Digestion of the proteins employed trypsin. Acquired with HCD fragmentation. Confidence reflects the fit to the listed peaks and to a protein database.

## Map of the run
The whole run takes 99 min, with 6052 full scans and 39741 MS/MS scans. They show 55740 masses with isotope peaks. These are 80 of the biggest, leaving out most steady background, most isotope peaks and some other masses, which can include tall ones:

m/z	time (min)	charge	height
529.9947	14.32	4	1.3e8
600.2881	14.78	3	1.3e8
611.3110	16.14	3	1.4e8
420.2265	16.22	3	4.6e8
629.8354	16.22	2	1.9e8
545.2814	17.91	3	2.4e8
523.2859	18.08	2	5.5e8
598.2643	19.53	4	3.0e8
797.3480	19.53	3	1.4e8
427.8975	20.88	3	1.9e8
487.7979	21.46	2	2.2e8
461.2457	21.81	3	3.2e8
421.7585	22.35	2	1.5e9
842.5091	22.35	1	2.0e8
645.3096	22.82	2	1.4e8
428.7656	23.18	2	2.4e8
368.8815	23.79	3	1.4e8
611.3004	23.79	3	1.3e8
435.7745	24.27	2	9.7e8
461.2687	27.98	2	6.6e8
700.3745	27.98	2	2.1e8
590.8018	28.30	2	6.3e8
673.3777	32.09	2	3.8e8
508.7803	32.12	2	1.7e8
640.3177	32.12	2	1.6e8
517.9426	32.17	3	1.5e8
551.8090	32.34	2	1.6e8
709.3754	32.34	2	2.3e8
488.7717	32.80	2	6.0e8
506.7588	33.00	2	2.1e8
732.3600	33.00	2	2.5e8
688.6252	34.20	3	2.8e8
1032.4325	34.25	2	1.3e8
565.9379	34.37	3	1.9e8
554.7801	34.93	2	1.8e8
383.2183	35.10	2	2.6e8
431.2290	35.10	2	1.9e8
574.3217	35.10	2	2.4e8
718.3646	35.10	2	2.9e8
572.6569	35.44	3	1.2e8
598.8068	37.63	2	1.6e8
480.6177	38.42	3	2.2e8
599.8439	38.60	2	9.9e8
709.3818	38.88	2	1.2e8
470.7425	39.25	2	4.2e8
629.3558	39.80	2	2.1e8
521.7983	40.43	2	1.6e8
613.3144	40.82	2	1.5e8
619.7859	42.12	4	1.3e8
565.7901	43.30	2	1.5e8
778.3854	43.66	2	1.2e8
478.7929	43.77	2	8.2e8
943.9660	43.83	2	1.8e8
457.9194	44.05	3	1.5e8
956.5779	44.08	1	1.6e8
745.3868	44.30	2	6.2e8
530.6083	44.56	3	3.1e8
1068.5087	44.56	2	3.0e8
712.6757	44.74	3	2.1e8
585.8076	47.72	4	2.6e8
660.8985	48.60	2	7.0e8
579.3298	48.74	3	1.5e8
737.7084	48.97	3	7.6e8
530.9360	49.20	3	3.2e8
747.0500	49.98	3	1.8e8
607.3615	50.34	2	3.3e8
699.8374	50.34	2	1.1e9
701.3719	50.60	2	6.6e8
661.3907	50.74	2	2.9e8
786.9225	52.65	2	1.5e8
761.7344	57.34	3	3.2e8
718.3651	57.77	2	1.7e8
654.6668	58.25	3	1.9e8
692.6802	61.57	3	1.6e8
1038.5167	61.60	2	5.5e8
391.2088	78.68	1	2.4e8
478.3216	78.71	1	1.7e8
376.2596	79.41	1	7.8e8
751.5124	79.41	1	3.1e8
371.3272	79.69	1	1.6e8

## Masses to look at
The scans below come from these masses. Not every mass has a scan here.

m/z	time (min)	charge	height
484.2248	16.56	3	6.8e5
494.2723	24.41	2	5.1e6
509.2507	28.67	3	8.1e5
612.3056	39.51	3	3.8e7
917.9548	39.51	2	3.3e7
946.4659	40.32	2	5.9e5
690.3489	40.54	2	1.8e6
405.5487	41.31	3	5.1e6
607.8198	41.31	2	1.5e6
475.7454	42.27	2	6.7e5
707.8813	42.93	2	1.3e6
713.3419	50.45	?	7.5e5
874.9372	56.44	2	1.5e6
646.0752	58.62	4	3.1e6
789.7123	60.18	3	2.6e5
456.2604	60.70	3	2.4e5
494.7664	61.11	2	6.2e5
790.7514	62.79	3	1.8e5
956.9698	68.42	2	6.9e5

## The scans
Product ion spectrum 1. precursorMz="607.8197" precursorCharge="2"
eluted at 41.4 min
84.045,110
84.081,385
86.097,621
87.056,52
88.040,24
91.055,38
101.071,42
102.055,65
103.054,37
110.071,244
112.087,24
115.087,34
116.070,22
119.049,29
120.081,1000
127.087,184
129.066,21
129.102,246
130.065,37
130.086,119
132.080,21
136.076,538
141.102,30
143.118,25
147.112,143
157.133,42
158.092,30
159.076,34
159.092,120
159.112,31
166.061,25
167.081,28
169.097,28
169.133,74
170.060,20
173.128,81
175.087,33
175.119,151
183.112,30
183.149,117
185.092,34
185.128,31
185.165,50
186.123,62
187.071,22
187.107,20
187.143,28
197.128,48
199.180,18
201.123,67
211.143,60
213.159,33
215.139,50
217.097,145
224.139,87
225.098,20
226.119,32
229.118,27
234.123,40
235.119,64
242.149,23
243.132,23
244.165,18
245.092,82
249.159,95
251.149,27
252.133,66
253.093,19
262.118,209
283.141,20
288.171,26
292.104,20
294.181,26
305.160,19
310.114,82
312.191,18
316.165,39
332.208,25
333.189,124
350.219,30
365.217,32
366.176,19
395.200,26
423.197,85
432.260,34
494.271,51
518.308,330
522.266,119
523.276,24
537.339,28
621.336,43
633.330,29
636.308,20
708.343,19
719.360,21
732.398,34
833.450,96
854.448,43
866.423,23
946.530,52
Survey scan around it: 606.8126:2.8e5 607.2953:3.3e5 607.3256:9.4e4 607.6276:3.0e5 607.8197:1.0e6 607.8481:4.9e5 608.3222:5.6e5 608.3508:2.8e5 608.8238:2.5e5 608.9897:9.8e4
Fragment annotation: 147.112 y1, 333.189 y2, 432.260 y3, 854.448 y7, 262.118 b2, 129.102 y1-H2O, 130.086 y1-NH3, 316.165 y2-NH3, 245.092 b2-NH3, 234.123 a2, 310.114 int GDH, 350.219 int HLV, 366.176 int DHL, 423.197 int GDHL, 84.081 imm(K-NH3), 86.097 imm(L/I), 87.056 imm(N), 88.040 imm(D), 110.071 imm(H), 120.081 imm(F), 159.092 imm(W)
Match: FNVGDHLVWK
Confidence: almost certain
Other possibilities: none found

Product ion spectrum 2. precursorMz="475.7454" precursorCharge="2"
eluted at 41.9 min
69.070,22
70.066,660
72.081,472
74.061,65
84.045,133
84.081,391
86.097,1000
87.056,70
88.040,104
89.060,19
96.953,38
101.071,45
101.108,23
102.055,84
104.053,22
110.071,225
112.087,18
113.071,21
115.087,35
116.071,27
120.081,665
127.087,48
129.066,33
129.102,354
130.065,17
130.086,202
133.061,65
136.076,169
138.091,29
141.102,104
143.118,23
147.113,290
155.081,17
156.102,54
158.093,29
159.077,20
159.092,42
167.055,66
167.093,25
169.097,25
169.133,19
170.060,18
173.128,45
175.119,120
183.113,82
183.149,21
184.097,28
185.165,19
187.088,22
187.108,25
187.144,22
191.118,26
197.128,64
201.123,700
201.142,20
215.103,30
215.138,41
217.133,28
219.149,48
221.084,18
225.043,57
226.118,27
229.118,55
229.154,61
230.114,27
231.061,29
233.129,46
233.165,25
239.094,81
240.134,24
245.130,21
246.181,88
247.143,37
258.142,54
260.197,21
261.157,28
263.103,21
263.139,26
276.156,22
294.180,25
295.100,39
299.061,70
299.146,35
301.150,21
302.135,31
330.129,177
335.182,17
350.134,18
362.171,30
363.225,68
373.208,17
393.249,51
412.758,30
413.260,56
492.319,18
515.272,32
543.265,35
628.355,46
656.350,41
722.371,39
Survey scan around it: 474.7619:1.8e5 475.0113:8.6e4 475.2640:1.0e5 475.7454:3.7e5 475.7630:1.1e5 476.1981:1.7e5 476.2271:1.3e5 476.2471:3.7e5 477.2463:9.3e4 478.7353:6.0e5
Fragment annotation: 147.113 y1, 246.181 y2, 393.249 y3, 492.319 y4, 722.371 y6, 229.118 b2, 129.102 y1-H2O, 130.086 y1-NH3, 229.154 y2-NH3, 88.040 a1, 201.123 a2, 187.108 int DV-CO, 215.103 int DV, 219.149 int VF-CO, 231.061 int DD, 247.143 int VF, 330.129 int DDV, 362.171 int DVF, 72.081 imm(V), 84.081 imm(K-NH3), 86.097 imm(L/I), 101.108 imm(K), 120.081 imm(F)
Match: DLDDVFVK
Confidence: highly likely
Other possibilities: none found

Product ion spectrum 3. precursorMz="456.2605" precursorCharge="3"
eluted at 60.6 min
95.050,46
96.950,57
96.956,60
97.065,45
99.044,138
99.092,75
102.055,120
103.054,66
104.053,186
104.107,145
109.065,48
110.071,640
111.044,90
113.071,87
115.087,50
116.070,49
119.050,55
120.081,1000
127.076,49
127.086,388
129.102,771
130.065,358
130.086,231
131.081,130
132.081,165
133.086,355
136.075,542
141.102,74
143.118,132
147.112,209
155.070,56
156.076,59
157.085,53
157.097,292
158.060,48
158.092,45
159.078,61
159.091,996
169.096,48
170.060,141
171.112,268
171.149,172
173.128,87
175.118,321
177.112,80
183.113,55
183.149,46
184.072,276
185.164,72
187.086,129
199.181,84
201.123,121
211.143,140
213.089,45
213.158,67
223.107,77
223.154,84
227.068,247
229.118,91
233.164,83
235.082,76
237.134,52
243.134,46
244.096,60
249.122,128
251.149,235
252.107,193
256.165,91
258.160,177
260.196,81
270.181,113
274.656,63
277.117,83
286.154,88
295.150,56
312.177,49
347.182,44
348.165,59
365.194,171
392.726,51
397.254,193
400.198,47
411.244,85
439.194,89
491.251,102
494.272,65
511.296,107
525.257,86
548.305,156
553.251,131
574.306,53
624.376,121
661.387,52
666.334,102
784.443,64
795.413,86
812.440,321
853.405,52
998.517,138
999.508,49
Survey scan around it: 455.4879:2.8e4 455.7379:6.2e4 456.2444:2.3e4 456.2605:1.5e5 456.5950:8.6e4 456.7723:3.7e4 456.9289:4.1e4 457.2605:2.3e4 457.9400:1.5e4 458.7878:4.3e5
Fragment annotation: 147.112 y1, 260.196 y2, 397.254 y3, 511.296 y4, 624.376 y5, 812.440 y7, 998.517 y8, 171.112 b2, 270.181 b3, 129.102 y1-H2O, 130.086 y1-NH3, 494.272 y4-NH3, 795.413 y7-NH3, 491.251 y8-NH3^2+, 143.118 a2, 256.165 int GVV, 365.194 int LNH, 104.053 imm(M), 110.071 imm(H), 159.091 imm(W)
Match: LGVVWGMLNHLK
Confidence: almost certain
Other possibilities: none found

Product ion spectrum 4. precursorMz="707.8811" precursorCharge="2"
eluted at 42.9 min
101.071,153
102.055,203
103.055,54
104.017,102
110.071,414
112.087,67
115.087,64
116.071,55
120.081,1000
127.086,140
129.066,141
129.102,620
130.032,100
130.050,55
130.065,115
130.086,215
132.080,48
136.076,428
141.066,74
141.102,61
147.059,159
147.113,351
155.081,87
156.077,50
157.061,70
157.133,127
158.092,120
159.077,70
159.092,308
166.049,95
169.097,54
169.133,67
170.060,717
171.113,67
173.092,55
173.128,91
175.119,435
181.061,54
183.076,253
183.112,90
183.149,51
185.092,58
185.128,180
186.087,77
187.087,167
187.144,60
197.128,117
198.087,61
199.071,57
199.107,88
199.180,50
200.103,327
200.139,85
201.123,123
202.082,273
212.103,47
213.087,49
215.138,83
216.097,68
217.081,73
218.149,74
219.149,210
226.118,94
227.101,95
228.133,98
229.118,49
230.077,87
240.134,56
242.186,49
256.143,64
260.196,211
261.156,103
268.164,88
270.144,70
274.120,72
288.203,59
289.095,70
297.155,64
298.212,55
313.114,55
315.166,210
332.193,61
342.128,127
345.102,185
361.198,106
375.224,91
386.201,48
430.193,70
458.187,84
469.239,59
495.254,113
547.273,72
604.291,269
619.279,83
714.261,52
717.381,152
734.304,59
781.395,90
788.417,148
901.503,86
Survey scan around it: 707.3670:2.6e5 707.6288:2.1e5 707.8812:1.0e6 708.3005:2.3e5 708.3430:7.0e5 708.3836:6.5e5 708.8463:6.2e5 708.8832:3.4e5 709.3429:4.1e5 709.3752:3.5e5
Fragment annotation: 147.113 y1, 260.196 y2, 375.224 y3, 547.273 y5, 604.291 y6, 717.381 y7, 788.417 y8, 901.503 y9, 200.103 b2, 129.102 y1-H2O, 130.086 y1-NH3, 242.186 y2-H2O, 386.201 y8-NH3^2+, 183.076 b2-NH3, 101.071 imm(Q)
Match: AQSNLLAIGGDDLK
Confidence: almost certain
Other possibilities: none found

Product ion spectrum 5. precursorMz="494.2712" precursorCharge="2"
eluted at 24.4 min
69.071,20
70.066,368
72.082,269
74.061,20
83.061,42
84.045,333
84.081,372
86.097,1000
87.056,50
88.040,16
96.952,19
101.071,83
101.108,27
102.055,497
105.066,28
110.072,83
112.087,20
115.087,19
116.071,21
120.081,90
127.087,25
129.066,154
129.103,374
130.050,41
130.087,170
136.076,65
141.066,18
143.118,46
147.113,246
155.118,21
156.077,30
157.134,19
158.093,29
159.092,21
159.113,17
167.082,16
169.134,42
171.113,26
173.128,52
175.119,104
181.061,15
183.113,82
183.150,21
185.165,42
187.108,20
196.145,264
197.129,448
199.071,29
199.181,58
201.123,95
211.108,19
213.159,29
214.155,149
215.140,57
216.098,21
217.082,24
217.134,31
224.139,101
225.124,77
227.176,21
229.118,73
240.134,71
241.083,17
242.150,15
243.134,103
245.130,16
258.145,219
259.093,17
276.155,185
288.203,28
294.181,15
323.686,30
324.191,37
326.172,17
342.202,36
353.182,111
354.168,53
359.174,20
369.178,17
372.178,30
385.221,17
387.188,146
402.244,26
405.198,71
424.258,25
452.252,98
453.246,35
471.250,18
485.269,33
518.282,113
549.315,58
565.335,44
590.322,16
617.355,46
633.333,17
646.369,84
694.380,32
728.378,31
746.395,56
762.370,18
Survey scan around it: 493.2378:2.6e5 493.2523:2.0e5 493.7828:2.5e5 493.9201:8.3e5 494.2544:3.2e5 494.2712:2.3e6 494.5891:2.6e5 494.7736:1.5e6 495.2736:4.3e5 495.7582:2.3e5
Fragment annotation: 147.113 y1, 276.155 y2, 405.198 y3, 518.282 y4, 617.355 y5, 746.395 y6, 242.150 b2, 129.103 y1-H2O, 130.087 y1-NH3, 258.145 y2-H2O, 387.188 y3-H2O, 728.378 y6-H2O, 224.139 b2-H2O, 225.124 b2-NH3, 353.182 b3-H2O, 354.168 b3-NH3, 452.252 b4-H2O, 565.335 b5-H2O, 694.380 b6-H2O, 101.071 a1, 214.155 a2, 485.269 prec-H2O^2+, 324.191 int IEV-H2O, 342.202 int IEV, 372.178 int LEE, 72.082 imm(V), 84.045 imm(E-H2O), 84.081 imm(K-NH3), 86.097 imm(L/I), 101.108 imm(K), 102.055 imm(E)
Match: QIEVLEEK
Confidence: almost certain
Other possibilities: none found

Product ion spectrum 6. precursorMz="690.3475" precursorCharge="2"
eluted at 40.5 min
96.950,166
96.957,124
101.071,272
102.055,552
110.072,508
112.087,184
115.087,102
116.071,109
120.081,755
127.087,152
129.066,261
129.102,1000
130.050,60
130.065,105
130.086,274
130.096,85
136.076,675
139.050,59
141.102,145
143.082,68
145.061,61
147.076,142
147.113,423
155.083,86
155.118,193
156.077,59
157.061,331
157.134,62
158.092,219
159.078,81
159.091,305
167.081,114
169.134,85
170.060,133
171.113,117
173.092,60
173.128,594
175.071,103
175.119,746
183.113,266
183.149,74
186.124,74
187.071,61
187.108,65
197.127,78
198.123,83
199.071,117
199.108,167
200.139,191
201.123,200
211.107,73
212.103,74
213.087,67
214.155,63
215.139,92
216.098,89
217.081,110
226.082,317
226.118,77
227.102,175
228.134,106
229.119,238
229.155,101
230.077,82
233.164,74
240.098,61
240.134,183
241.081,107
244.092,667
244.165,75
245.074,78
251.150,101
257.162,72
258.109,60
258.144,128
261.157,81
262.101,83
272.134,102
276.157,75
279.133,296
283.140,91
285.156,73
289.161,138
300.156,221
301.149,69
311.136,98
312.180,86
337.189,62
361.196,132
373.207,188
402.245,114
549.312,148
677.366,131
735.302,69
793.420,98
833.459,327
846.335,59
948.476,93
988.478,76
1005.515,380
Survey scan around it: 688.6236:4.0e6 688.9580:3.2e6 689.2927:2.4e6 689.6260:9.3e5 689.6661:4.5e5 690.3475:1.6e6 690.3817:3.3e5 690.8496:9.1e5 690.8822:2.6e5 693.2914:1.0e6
Fragment annotation: 175.119 y1, 289.161 y2, 402.245 y3, 549.312 y4, 677.366 y5, 833.459 y7, 948.476 y8, 1005.515 y9, 175.071 b2, 262.101 b3, 158.092 y1-NH3, 272.134 y2-NH3, 988.478 y9-NH3, 157.061 b2-H2O, 244.092 b3-H2O, 147.076 a2, 230.077 int GDG, 240.134 int SIG-H2O, 258.144 int SIG, 285.156 int GVQ, 101.071 imm(Q), 112.087 imm(R-NH3), 120.081 imm(F)
Match: SSSIGDGVQFLNR
Confidence: almost certain
Other possibilities: none found

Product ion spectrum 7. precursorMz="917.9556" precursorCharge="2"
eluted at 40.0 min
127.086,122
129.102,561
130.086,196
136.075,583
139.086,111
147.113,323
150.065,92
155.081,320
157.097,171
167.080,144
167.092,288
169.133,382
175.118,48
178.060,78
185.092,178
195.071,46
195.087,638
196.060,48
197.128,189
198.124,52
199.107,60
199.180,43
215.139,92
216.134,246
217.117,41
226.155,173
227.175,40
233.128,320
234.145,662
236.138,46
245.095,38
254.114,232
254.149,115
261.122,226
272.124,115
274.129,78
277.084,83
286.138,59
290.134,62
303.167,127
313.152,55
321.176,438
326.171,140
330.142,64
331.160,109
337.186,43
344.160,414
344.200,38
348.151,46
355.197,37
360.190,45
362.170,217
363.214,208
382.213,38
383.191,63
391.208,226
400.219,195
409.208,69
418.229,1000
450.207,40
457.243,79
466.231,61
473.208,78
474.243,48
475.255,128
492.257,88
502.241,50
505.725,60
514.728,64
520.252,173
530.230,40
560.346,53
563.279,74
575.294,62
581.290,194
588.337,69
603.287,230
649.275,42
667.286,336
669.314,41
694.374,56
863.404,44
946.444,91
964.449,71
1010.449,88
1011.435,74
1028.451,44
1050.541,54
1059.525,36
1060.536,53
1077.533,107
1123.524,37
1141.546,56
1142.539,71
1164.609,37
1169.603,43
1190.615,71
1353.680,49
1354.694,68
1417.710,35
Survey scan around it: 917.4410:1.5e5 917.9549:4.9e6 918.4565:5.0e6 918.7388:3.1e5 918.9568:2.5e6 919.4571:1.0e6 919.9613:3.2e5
Fragment annotation: 147.113 y1, 234.145 y2, 321.176 y3, 418.229 y4, 581.290 y5, 694.374 y6, 195.087 b2, 391.208 b4, 520.252 b5, 667.286 b6, 1028.451 b9, 514.728 b9^2+, 129.102 y1-H2O, 130.086 y1-NH3, 216.134 y2-H2O, 217.117 y2-NH3, 303.167 y3-H2O, 400.219 y4-H2O, 563.279 y5-H2O, 274.129 b3-H2O, 502.241 b5-H2O, 603.287 b6-CH4SO, 649.275 b6-H2O, 863.404 b8-CH4SO, 964.449 b9-CH4SO, 505.725 b9-H2O^2+, 1077.533 b10-CH4SO, 1123.524 b10-H2O, 1190.615 b11-CH4SO, 1353.680 b12-CH4SO, 167.092 a2, 363.214 a4, 492.257 a5, 127.086 int GP-CO, 155.081 int GP, 157.097 int PS-CO, 167.080 int PS-H2O, 169.133 int PV-CO, 185.092 int PS, 197.128 int PV, 199.180 int LL-CO, 215.139 int TL, 227.175 int LL, 233.128 int PY-CO, 245.095 int M(+15.99)P, 254.114 int PSS-H2O, 254.149 int GPV, 261.122 int PY, 272.124 int PSS, 277.084 int EM(+15.99), 326.171 int PVE, 344.160 int PYT-H2O, 362.170 int PYT, 383.191 int GPVE, 473.208 int PVEM(+15.99), 475.255 int PYTL, 588.337 int PYTLL, 136.075 imm(Y), 1354.694 b12-CH4SO M+1
Match: HGPVEM(+15.99)PYTLLYPSSK
Confidence: almost certain
Other possibilities: none found

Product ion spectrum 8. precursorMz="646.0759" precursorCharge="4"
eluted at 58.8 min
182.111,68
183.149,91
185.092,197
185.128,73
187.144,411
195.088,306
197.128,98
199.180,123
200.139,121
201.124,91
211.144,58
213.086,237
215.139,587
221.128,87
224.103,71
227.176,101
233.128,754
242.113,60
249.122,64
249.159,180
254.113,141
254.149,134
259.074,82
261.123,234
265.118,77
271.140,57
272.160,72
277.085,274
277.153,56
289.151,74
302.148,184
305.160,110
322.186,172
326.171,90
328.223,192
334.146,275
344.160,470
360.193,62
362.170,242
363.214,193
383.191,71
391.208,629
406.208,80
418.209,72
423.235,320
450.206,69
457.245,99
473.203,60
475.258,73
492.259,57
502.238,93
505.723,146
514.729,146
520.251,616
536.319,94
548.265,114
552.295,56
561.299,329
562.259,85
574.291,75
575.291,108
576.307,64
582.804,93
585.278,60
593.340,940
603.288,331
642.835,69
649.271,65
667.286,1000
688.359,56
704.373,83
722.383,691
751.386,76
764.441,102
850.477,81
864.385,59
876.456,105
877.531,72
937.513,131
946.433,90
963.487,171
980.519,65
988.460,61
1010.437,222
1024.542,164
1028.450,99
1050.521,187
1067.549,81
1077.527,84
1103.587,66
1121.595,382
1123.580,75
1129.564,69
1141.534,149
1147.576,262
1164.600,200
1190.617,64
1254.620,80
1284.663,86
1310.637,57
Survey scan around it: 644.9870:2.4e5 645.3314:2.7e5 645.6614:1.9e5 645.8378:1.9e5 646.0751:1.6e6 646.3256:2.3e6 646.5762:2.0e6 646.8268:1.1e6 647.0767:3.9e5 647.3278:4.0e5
Fragment annotation: none
Match: unknown

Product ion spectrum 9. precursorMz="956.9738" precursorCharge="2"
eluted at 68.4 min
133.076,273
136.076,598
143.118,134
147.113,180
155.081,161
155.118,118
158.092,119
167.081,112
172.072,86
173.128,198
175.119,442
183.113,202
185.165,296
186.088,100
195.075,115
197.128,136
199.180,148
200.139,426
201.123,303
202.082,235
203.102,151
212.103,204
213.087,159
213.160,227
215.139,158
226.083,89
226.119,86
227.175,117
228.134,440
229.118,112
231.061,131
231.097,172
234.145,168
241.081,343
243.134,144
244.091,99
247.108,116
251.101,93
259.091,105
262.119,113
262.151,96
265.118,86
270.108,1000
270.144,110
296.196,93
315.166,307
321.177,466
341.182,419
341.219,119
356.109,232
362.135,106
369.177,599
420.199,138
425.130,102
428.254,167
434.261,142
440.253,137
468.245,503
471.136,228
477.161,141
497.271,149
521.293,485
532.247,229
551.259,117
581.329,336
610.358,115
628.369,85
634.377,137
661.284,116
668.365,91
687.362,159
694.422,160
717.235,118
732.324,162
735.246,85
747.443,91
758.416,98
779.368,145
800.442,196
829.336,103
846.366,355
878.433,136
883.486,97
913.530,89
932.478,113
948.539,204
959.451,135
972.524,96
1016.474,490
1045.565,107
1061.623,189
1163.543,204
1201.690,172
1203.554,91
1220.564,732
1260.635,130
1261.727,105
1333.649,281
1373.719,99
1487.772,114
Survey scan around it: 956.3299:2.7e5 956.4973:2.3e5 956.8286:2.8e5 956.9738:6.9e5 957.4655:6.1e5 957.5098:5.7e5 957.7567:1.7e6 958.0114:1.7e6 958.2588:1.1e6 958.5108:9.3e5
Fragment annotation: 147.113 y1, 234.145 y2, 321.177 y3, 434.261 y4, 521.293 y5, 634.377 y6, 948.539 y9, 1061.623 y10, 1261.727 y12, 259.091 b2, 241.081 b2-H2O, 356.109 b3-H2O, 471.136 b4-H2O, 735.246 b6-H2O, 231.097 a2, 136.076 imm(Y)
Match: EEDDYTVLSNLISISSK
Confidence: almost certain
Other possibilities: none found

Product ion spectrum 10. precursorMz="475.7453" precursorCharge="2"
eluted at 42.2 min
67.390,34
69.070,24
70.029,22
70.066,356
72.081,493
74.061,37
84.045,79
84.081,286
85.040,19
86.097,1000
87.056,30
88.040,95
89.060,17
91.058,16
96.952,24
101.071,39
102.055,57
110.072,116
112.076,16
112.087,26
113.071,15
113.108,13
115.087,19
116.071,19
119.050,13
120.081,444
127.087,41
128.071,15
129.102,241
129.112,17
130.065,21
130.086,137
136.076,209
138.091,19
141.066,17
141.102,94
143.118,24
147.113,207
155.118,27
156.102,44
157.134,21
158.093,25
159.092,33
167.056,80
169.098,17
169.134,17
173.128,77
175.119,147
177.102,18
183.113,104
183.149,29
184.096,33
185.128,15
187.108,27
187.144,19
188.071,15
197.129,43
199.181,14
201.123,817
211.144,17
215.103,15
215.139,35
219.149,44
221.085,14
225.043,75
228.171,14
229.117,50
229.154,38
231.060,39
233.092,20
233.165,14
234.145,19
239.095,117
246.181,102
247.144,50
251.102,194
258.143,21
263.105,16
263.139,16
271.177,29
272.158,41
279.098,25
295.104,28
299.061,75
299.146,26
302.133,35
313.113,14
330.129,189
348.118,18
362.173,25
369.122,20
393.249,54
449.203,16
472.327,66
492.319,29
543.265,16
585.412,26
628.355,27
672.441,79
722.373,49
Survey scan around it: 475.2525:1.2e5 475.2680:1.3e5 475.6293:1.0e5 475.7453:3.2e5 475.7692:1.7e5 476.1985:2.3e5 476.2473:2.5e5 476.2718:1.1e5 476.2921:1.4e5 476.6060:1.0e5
Same precursor as scan 2 and at about the same time. Shared peaks include that scan's b2, y1, y2, y3, y4 and y6.
Fragment annotation: 147.113 y1, 246.181 y2, 393.249 y3, 492.319 y4, 722.373 y6, 229.117 b2, 129.102 y1-H2O, 130.086 y1-NH3, 228.171 y2-H2O, 229.154 y2-NH3, 88.040 a1, 201.123 a2, 187.108 int DV-CO, 215.103 int DV, 219.149 int VF-CO, 231.060 int DD, 247.144 int VF, 330.129 int DDV, 362.173 int DVF, 72.081 imm(V), 84.081 imm(K-NH3), 86.097 imm(L/I), 120.081 imm(F)
Match: DLDDVFVK
Confidence: highly likely
Other possibilities: none found

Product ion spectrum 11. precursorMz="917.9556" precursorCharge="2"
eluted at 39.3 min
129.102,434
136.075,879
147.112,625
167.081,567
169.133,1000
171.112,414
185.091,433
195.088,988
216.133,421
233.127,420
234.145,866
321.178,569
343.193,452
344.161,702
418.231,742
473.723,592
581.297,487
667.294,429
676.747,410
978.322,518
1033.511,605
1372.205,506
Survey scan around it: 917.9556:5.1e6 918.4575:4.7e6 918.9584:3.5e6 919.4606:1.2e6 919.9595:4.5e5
The same precursor as scan 7. The peaks in common include scan 7's b2, b6, y1, y2, y3, y4 and y5.
Fragment annotation: 147.112 y1, 234.145 y2, 321.178 y3, 418.231 y4, 581.297 y5, 195.088 b2, 667.294 b6, 129.102 y1-H2O, 216.133 y2-H2O, 167.081 int PS-H2O, 185.091 int PS, 136.075 imm(Y)
Match: HGPVEM(+15.99)PYTLLYPSSK
Confidence: highly likely
Other possibilities: none found

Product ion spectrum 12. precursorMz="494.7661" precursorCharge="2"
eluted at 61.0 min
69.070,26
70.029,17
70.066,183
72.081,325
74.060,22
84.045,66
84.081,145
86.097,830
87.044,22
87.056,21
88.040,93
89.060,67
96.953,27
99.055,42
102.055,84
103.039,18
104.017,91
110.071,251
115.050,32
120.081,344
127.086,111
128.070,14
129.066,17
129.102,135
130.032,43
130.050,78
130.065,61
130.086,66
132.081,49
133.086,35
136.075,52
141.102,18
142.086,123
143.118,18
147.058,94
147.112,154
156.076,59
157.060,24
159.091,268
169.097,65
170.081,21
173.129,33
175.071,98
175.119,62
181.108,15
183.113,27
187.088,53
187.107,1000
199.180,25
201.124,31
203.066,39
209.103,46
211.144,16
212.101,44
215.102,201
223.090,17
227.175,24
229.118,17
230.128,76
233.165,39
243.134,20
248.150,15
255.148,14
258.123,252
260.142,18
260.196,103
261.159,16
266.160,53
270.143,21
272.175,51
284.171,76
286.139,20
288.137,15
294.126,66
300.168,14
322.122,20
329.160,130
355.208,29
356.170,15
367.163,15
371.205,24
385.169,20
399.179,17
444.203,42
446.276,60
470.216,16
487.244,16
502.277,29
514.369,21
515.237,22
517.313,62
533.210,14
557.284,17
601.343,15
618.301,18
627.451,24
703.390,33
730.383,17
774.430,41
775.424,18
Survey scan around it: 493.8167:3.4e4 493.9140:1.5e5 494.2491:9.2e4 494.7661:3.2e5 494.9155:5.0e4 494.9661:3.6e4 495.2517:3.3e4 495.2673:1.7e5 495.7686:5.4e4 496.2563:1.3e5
Fragment annotation: 147.112 y1, 260.196 y2, 446.276 y3, 517.313 y4, 703.390 y5, 774.430 y6, 215.102 b2, 286.139 b3, 129.102 y1-H2O, 130.086 y1-NH3, 88.040 a1, 187.107 a2, 230.128 int AW-CO, 258.123 int AW, 272.175 int WL-CO, 300.168 int WL, 329.160 int AWA, 371.205 int AWL, 444.203 int WAW, 515.237 int AWAW, 557.284 int WAWL, 72.081 imm(V), 84.081 imm(K-NH3), 86.097 imm(L/I), 159.091 imm(W)
Match: DVAWAWLK
Confidence: almost certain
Other possibilities: none found

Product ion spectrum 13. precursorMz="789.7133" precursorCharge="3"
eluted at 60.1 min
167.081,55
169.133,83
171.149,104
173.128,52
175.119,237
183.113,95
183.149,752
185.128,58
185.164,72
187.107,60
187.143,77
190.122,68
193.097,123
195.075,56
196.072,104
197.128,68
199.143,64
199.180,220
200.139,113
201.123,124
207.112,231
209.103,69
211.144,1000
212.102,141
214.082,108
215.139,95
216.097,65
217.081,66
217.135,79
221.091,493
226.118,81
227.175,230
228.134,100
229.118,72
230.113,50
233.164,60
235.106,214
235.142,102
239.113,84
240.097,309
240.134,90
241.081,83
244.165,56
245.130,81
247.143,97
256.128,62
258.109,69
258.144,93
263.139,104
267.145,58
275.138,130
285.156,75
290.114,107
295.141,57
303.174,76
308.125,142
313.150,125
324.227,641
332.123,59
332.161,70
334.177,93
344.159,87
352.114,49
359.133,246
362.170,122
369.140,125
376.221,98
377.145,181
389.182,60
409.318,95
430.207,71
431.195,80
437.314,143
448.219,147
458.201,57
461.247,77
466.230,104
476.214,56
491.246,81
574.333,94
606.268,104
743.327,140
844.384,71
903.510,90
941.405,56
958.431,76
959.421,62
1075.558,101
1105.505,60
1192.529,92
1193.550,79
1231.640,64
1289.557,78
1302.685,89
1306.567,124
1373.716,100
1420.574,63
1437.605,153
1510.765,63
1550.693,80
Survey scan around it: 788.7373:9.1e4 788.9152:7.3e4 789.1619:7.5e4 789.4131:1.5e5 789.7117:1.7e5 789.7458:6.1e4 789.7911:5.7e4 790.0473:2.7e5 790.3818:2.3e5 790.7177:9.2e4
Fragment annotation: 376.221 y3, 491.246 y4, 606.268 y5, 743.327 y6, 844.384 y7, 958.431 y8, 1105.505 y9, 1192.529 y10, 1306.567 y11, 1437.605 y12, 1550.693 y13, 221.091 b2, 308.125 b3, 258.144 y2-NH3, 941.405 y8-NH3, 1289.557 y11-NH3, 1420.574 y12-NH3, 290.114 b3-H2O, 377.145 b4-H2O, 476.214 b5-H2O, 193.097 a2, 324.227 int PLL, 437.314 int PLLL
Match: YGSSVPLLLMNSFNTHDDTQK
Confidence: almost certain
Other possibilities: none found

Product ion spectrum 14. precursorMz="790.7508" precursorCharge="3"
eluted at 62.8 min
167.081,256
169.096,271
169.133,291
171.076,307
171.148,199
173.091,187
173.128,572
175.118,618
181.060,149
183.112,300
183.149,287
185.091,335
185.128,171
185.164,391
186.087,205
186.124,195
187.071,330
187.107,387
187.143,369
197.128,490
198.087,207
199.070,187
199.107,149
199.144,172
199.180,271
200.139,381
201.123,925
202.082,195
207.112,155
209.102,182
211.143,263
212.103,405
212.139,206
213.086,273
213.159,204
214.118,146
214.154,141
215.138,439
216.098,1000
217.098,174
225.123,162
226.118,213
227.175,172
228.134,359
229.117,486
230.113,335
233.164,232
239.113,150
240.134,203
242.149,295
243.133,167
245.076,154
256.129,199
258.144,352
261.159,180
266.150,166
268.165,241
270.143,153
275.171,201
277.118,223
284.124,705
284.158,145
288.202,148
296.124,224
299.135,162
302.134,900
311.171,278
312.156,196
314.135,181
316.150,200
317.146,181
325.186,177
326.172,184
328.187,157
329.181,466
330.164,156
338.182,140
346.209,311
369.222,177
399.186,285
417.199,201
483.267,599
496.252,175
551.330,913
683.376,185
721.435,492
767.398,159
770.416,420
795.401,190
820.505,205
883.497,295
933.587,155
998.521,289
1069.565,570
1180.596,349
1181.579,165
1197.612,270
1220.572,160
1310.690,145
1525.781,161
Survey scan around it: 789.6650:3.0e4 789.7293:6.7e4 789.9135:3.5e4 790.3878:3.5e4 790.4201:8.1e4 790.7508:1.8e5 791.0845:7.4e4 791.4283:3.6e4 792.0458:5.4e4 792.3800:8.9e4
Fragment annotation: 275.171 y2, 346.209 y3, 483.267 y4, 683.376 y6, 770.416 y7, 883.497 y8, 998.521 y9, 1069.565 y10, 1197.612 y11, 1310.690 y12, 1525.781 y14, 187.107 b2, 302.134 b3, 258.144 y2-NH3, 329.181 y3-NH3, 1180.596 y11-NH3, 169.096 b2-H2O, 284.124 b3-H2O, 299.135 int TSQ-H2O, 312.156 int DLT-H2O, 316.150 int SDL, 317.146 int TSQ, 330.164 int DLT, 338.182 int SLH, 417.199 int SDLT
Match: VSDLTSQITNLQADISSLHAQK as its M+1 isotope
Confidence: almost certain
Other possibilities: none found

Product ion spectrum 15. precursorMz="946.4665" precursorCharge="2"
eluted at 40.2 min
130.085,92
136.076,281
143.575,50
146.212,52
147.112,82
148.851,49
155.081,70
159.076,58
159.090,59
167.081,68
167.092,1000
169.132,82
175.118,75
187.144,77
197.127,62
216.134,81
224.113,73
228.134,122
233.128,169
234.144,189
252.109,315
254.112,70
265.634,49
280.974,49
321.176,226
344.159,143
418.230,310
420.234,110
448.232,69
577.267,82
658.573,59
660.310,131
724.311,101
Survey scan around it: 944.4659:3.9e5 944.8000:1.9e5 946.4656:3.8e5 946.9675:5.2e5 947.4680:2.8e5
Fragment annotation: 147.112 y1, 234.144 y2, 321.176 y3, 418.230 y4, 252.109 b2, 448.232 b4, 577.267 b5, 724.311 b6, 130.085 y1-NH3, 216.134 y2-H2O, 660.310 b6-CH4SO, 167.092 a1, 224.113 a2, 420.234 a4, 155.081 int GP, 169.132 int PV-CO, 197.127 int PV, 136.076 imm(Y)
Match: (+57.02)-HGPVEM(+15.99)PYTLLYPSSK
Confidence: about even
Other possibilities: H(+57.02)GPVEM(+15.99)PYTLLYPSSK [less likely]

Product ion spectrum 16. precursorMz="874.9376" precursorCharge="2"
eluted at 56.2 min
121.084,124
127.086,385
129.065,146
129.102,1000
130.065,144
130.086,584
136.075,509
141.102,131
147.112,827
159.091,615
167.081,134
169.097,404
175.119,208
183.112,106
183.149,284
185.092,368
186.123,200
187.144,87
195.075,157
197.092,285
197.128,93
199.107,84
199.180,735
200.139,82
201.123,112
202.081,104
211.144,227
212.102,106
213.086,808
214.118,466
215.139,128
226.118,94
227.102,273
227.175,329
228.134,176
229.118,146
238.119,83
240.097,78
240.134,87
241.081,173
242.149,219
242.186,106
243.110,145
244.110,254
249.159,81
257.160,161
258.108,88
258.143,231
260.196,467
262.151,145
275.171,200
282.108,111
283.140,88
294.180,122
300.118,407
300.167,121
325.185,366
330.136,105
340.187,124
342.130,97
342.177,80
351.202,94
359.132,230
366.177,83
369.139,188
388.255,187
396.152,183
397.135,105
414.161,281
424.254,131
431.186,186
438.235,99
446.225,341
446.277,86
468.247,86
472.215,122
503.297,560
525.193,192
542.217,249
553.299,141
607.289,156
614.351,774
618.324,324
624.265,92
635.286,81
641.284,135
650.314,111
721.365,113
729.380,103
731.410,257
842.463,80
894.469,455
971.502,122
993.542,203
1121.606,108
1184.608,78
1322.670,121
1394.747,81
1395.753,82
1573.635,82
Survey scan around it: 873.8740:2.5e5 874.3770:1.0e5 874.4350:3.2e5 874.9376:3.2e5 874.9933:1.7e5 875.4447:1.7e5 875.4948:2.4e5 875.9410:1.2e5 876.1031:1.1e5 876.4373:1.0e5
Fragment annotation: 147.112 y1, 260.196 y2, 446.277 y3, 503.297 y4, 618.324 y5, 731.410 y6, 894.469 y7, 993.542 y8, 1121.606 y9, 1322.670 y11, 214.118 b2, 129.102 y1-H2O, 130.086 y1-NH3, 242.186 y2-H2O, 197.092 b2-NH3, 186.123 a2, 282.108 int PDS-H2O, 300.118 int PDS, 342.177 int NQV, 359.132 int DGW, 414.161 int NPDS, 472.215 int LDGW, 542.217 int PDSNQ, 641.284 int PDSNQV, 136.075 imm(Y), 159.091 imm(W)
Match: VNPDSNQVYLDGWLK as its M+1 isotope
Confidence: highly likely
Other possibilities: none found

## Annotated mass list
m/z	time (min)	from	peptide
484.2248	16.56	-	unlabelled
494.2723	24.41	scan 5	QIEVLEEK
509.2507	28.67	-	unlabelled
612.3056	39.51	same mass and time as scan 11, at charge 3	HGPVEM(+15.99)PYTLLYPSSK
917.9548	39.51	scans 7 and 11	HGPVEM(+15.99)PYTLLYPSSK
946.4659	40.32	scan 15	(+57.02)-HGPVEM(+15.99)PYTLLYPSSK (only a guess)
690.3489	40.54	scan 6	SSSIGDGVQFLNR
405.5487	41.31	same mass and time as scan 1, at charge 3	FNVGDHLVWK
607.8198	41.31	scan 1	FNVGDHLVWK
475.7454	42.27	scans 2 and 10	DLDDVFVK
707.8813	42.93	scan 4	AQSNLLAIGGDDLK
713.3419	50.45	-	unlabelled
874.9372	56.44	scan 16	VNPDSNQVYLDGWLK as its M+1 isotope
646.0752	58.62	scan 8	unlabelled
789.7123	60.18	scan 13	YGSSVPLLLMNSFNTHDDTQK
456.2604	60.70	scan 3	LGVVWGMLNHLK
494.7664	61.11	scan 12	DVAWAWLK
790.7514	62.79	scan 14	VSDLTSQITNLQADISSLHAQK as its M+1 isotope
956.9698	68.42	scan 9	EEDDYTVLSNLISISSK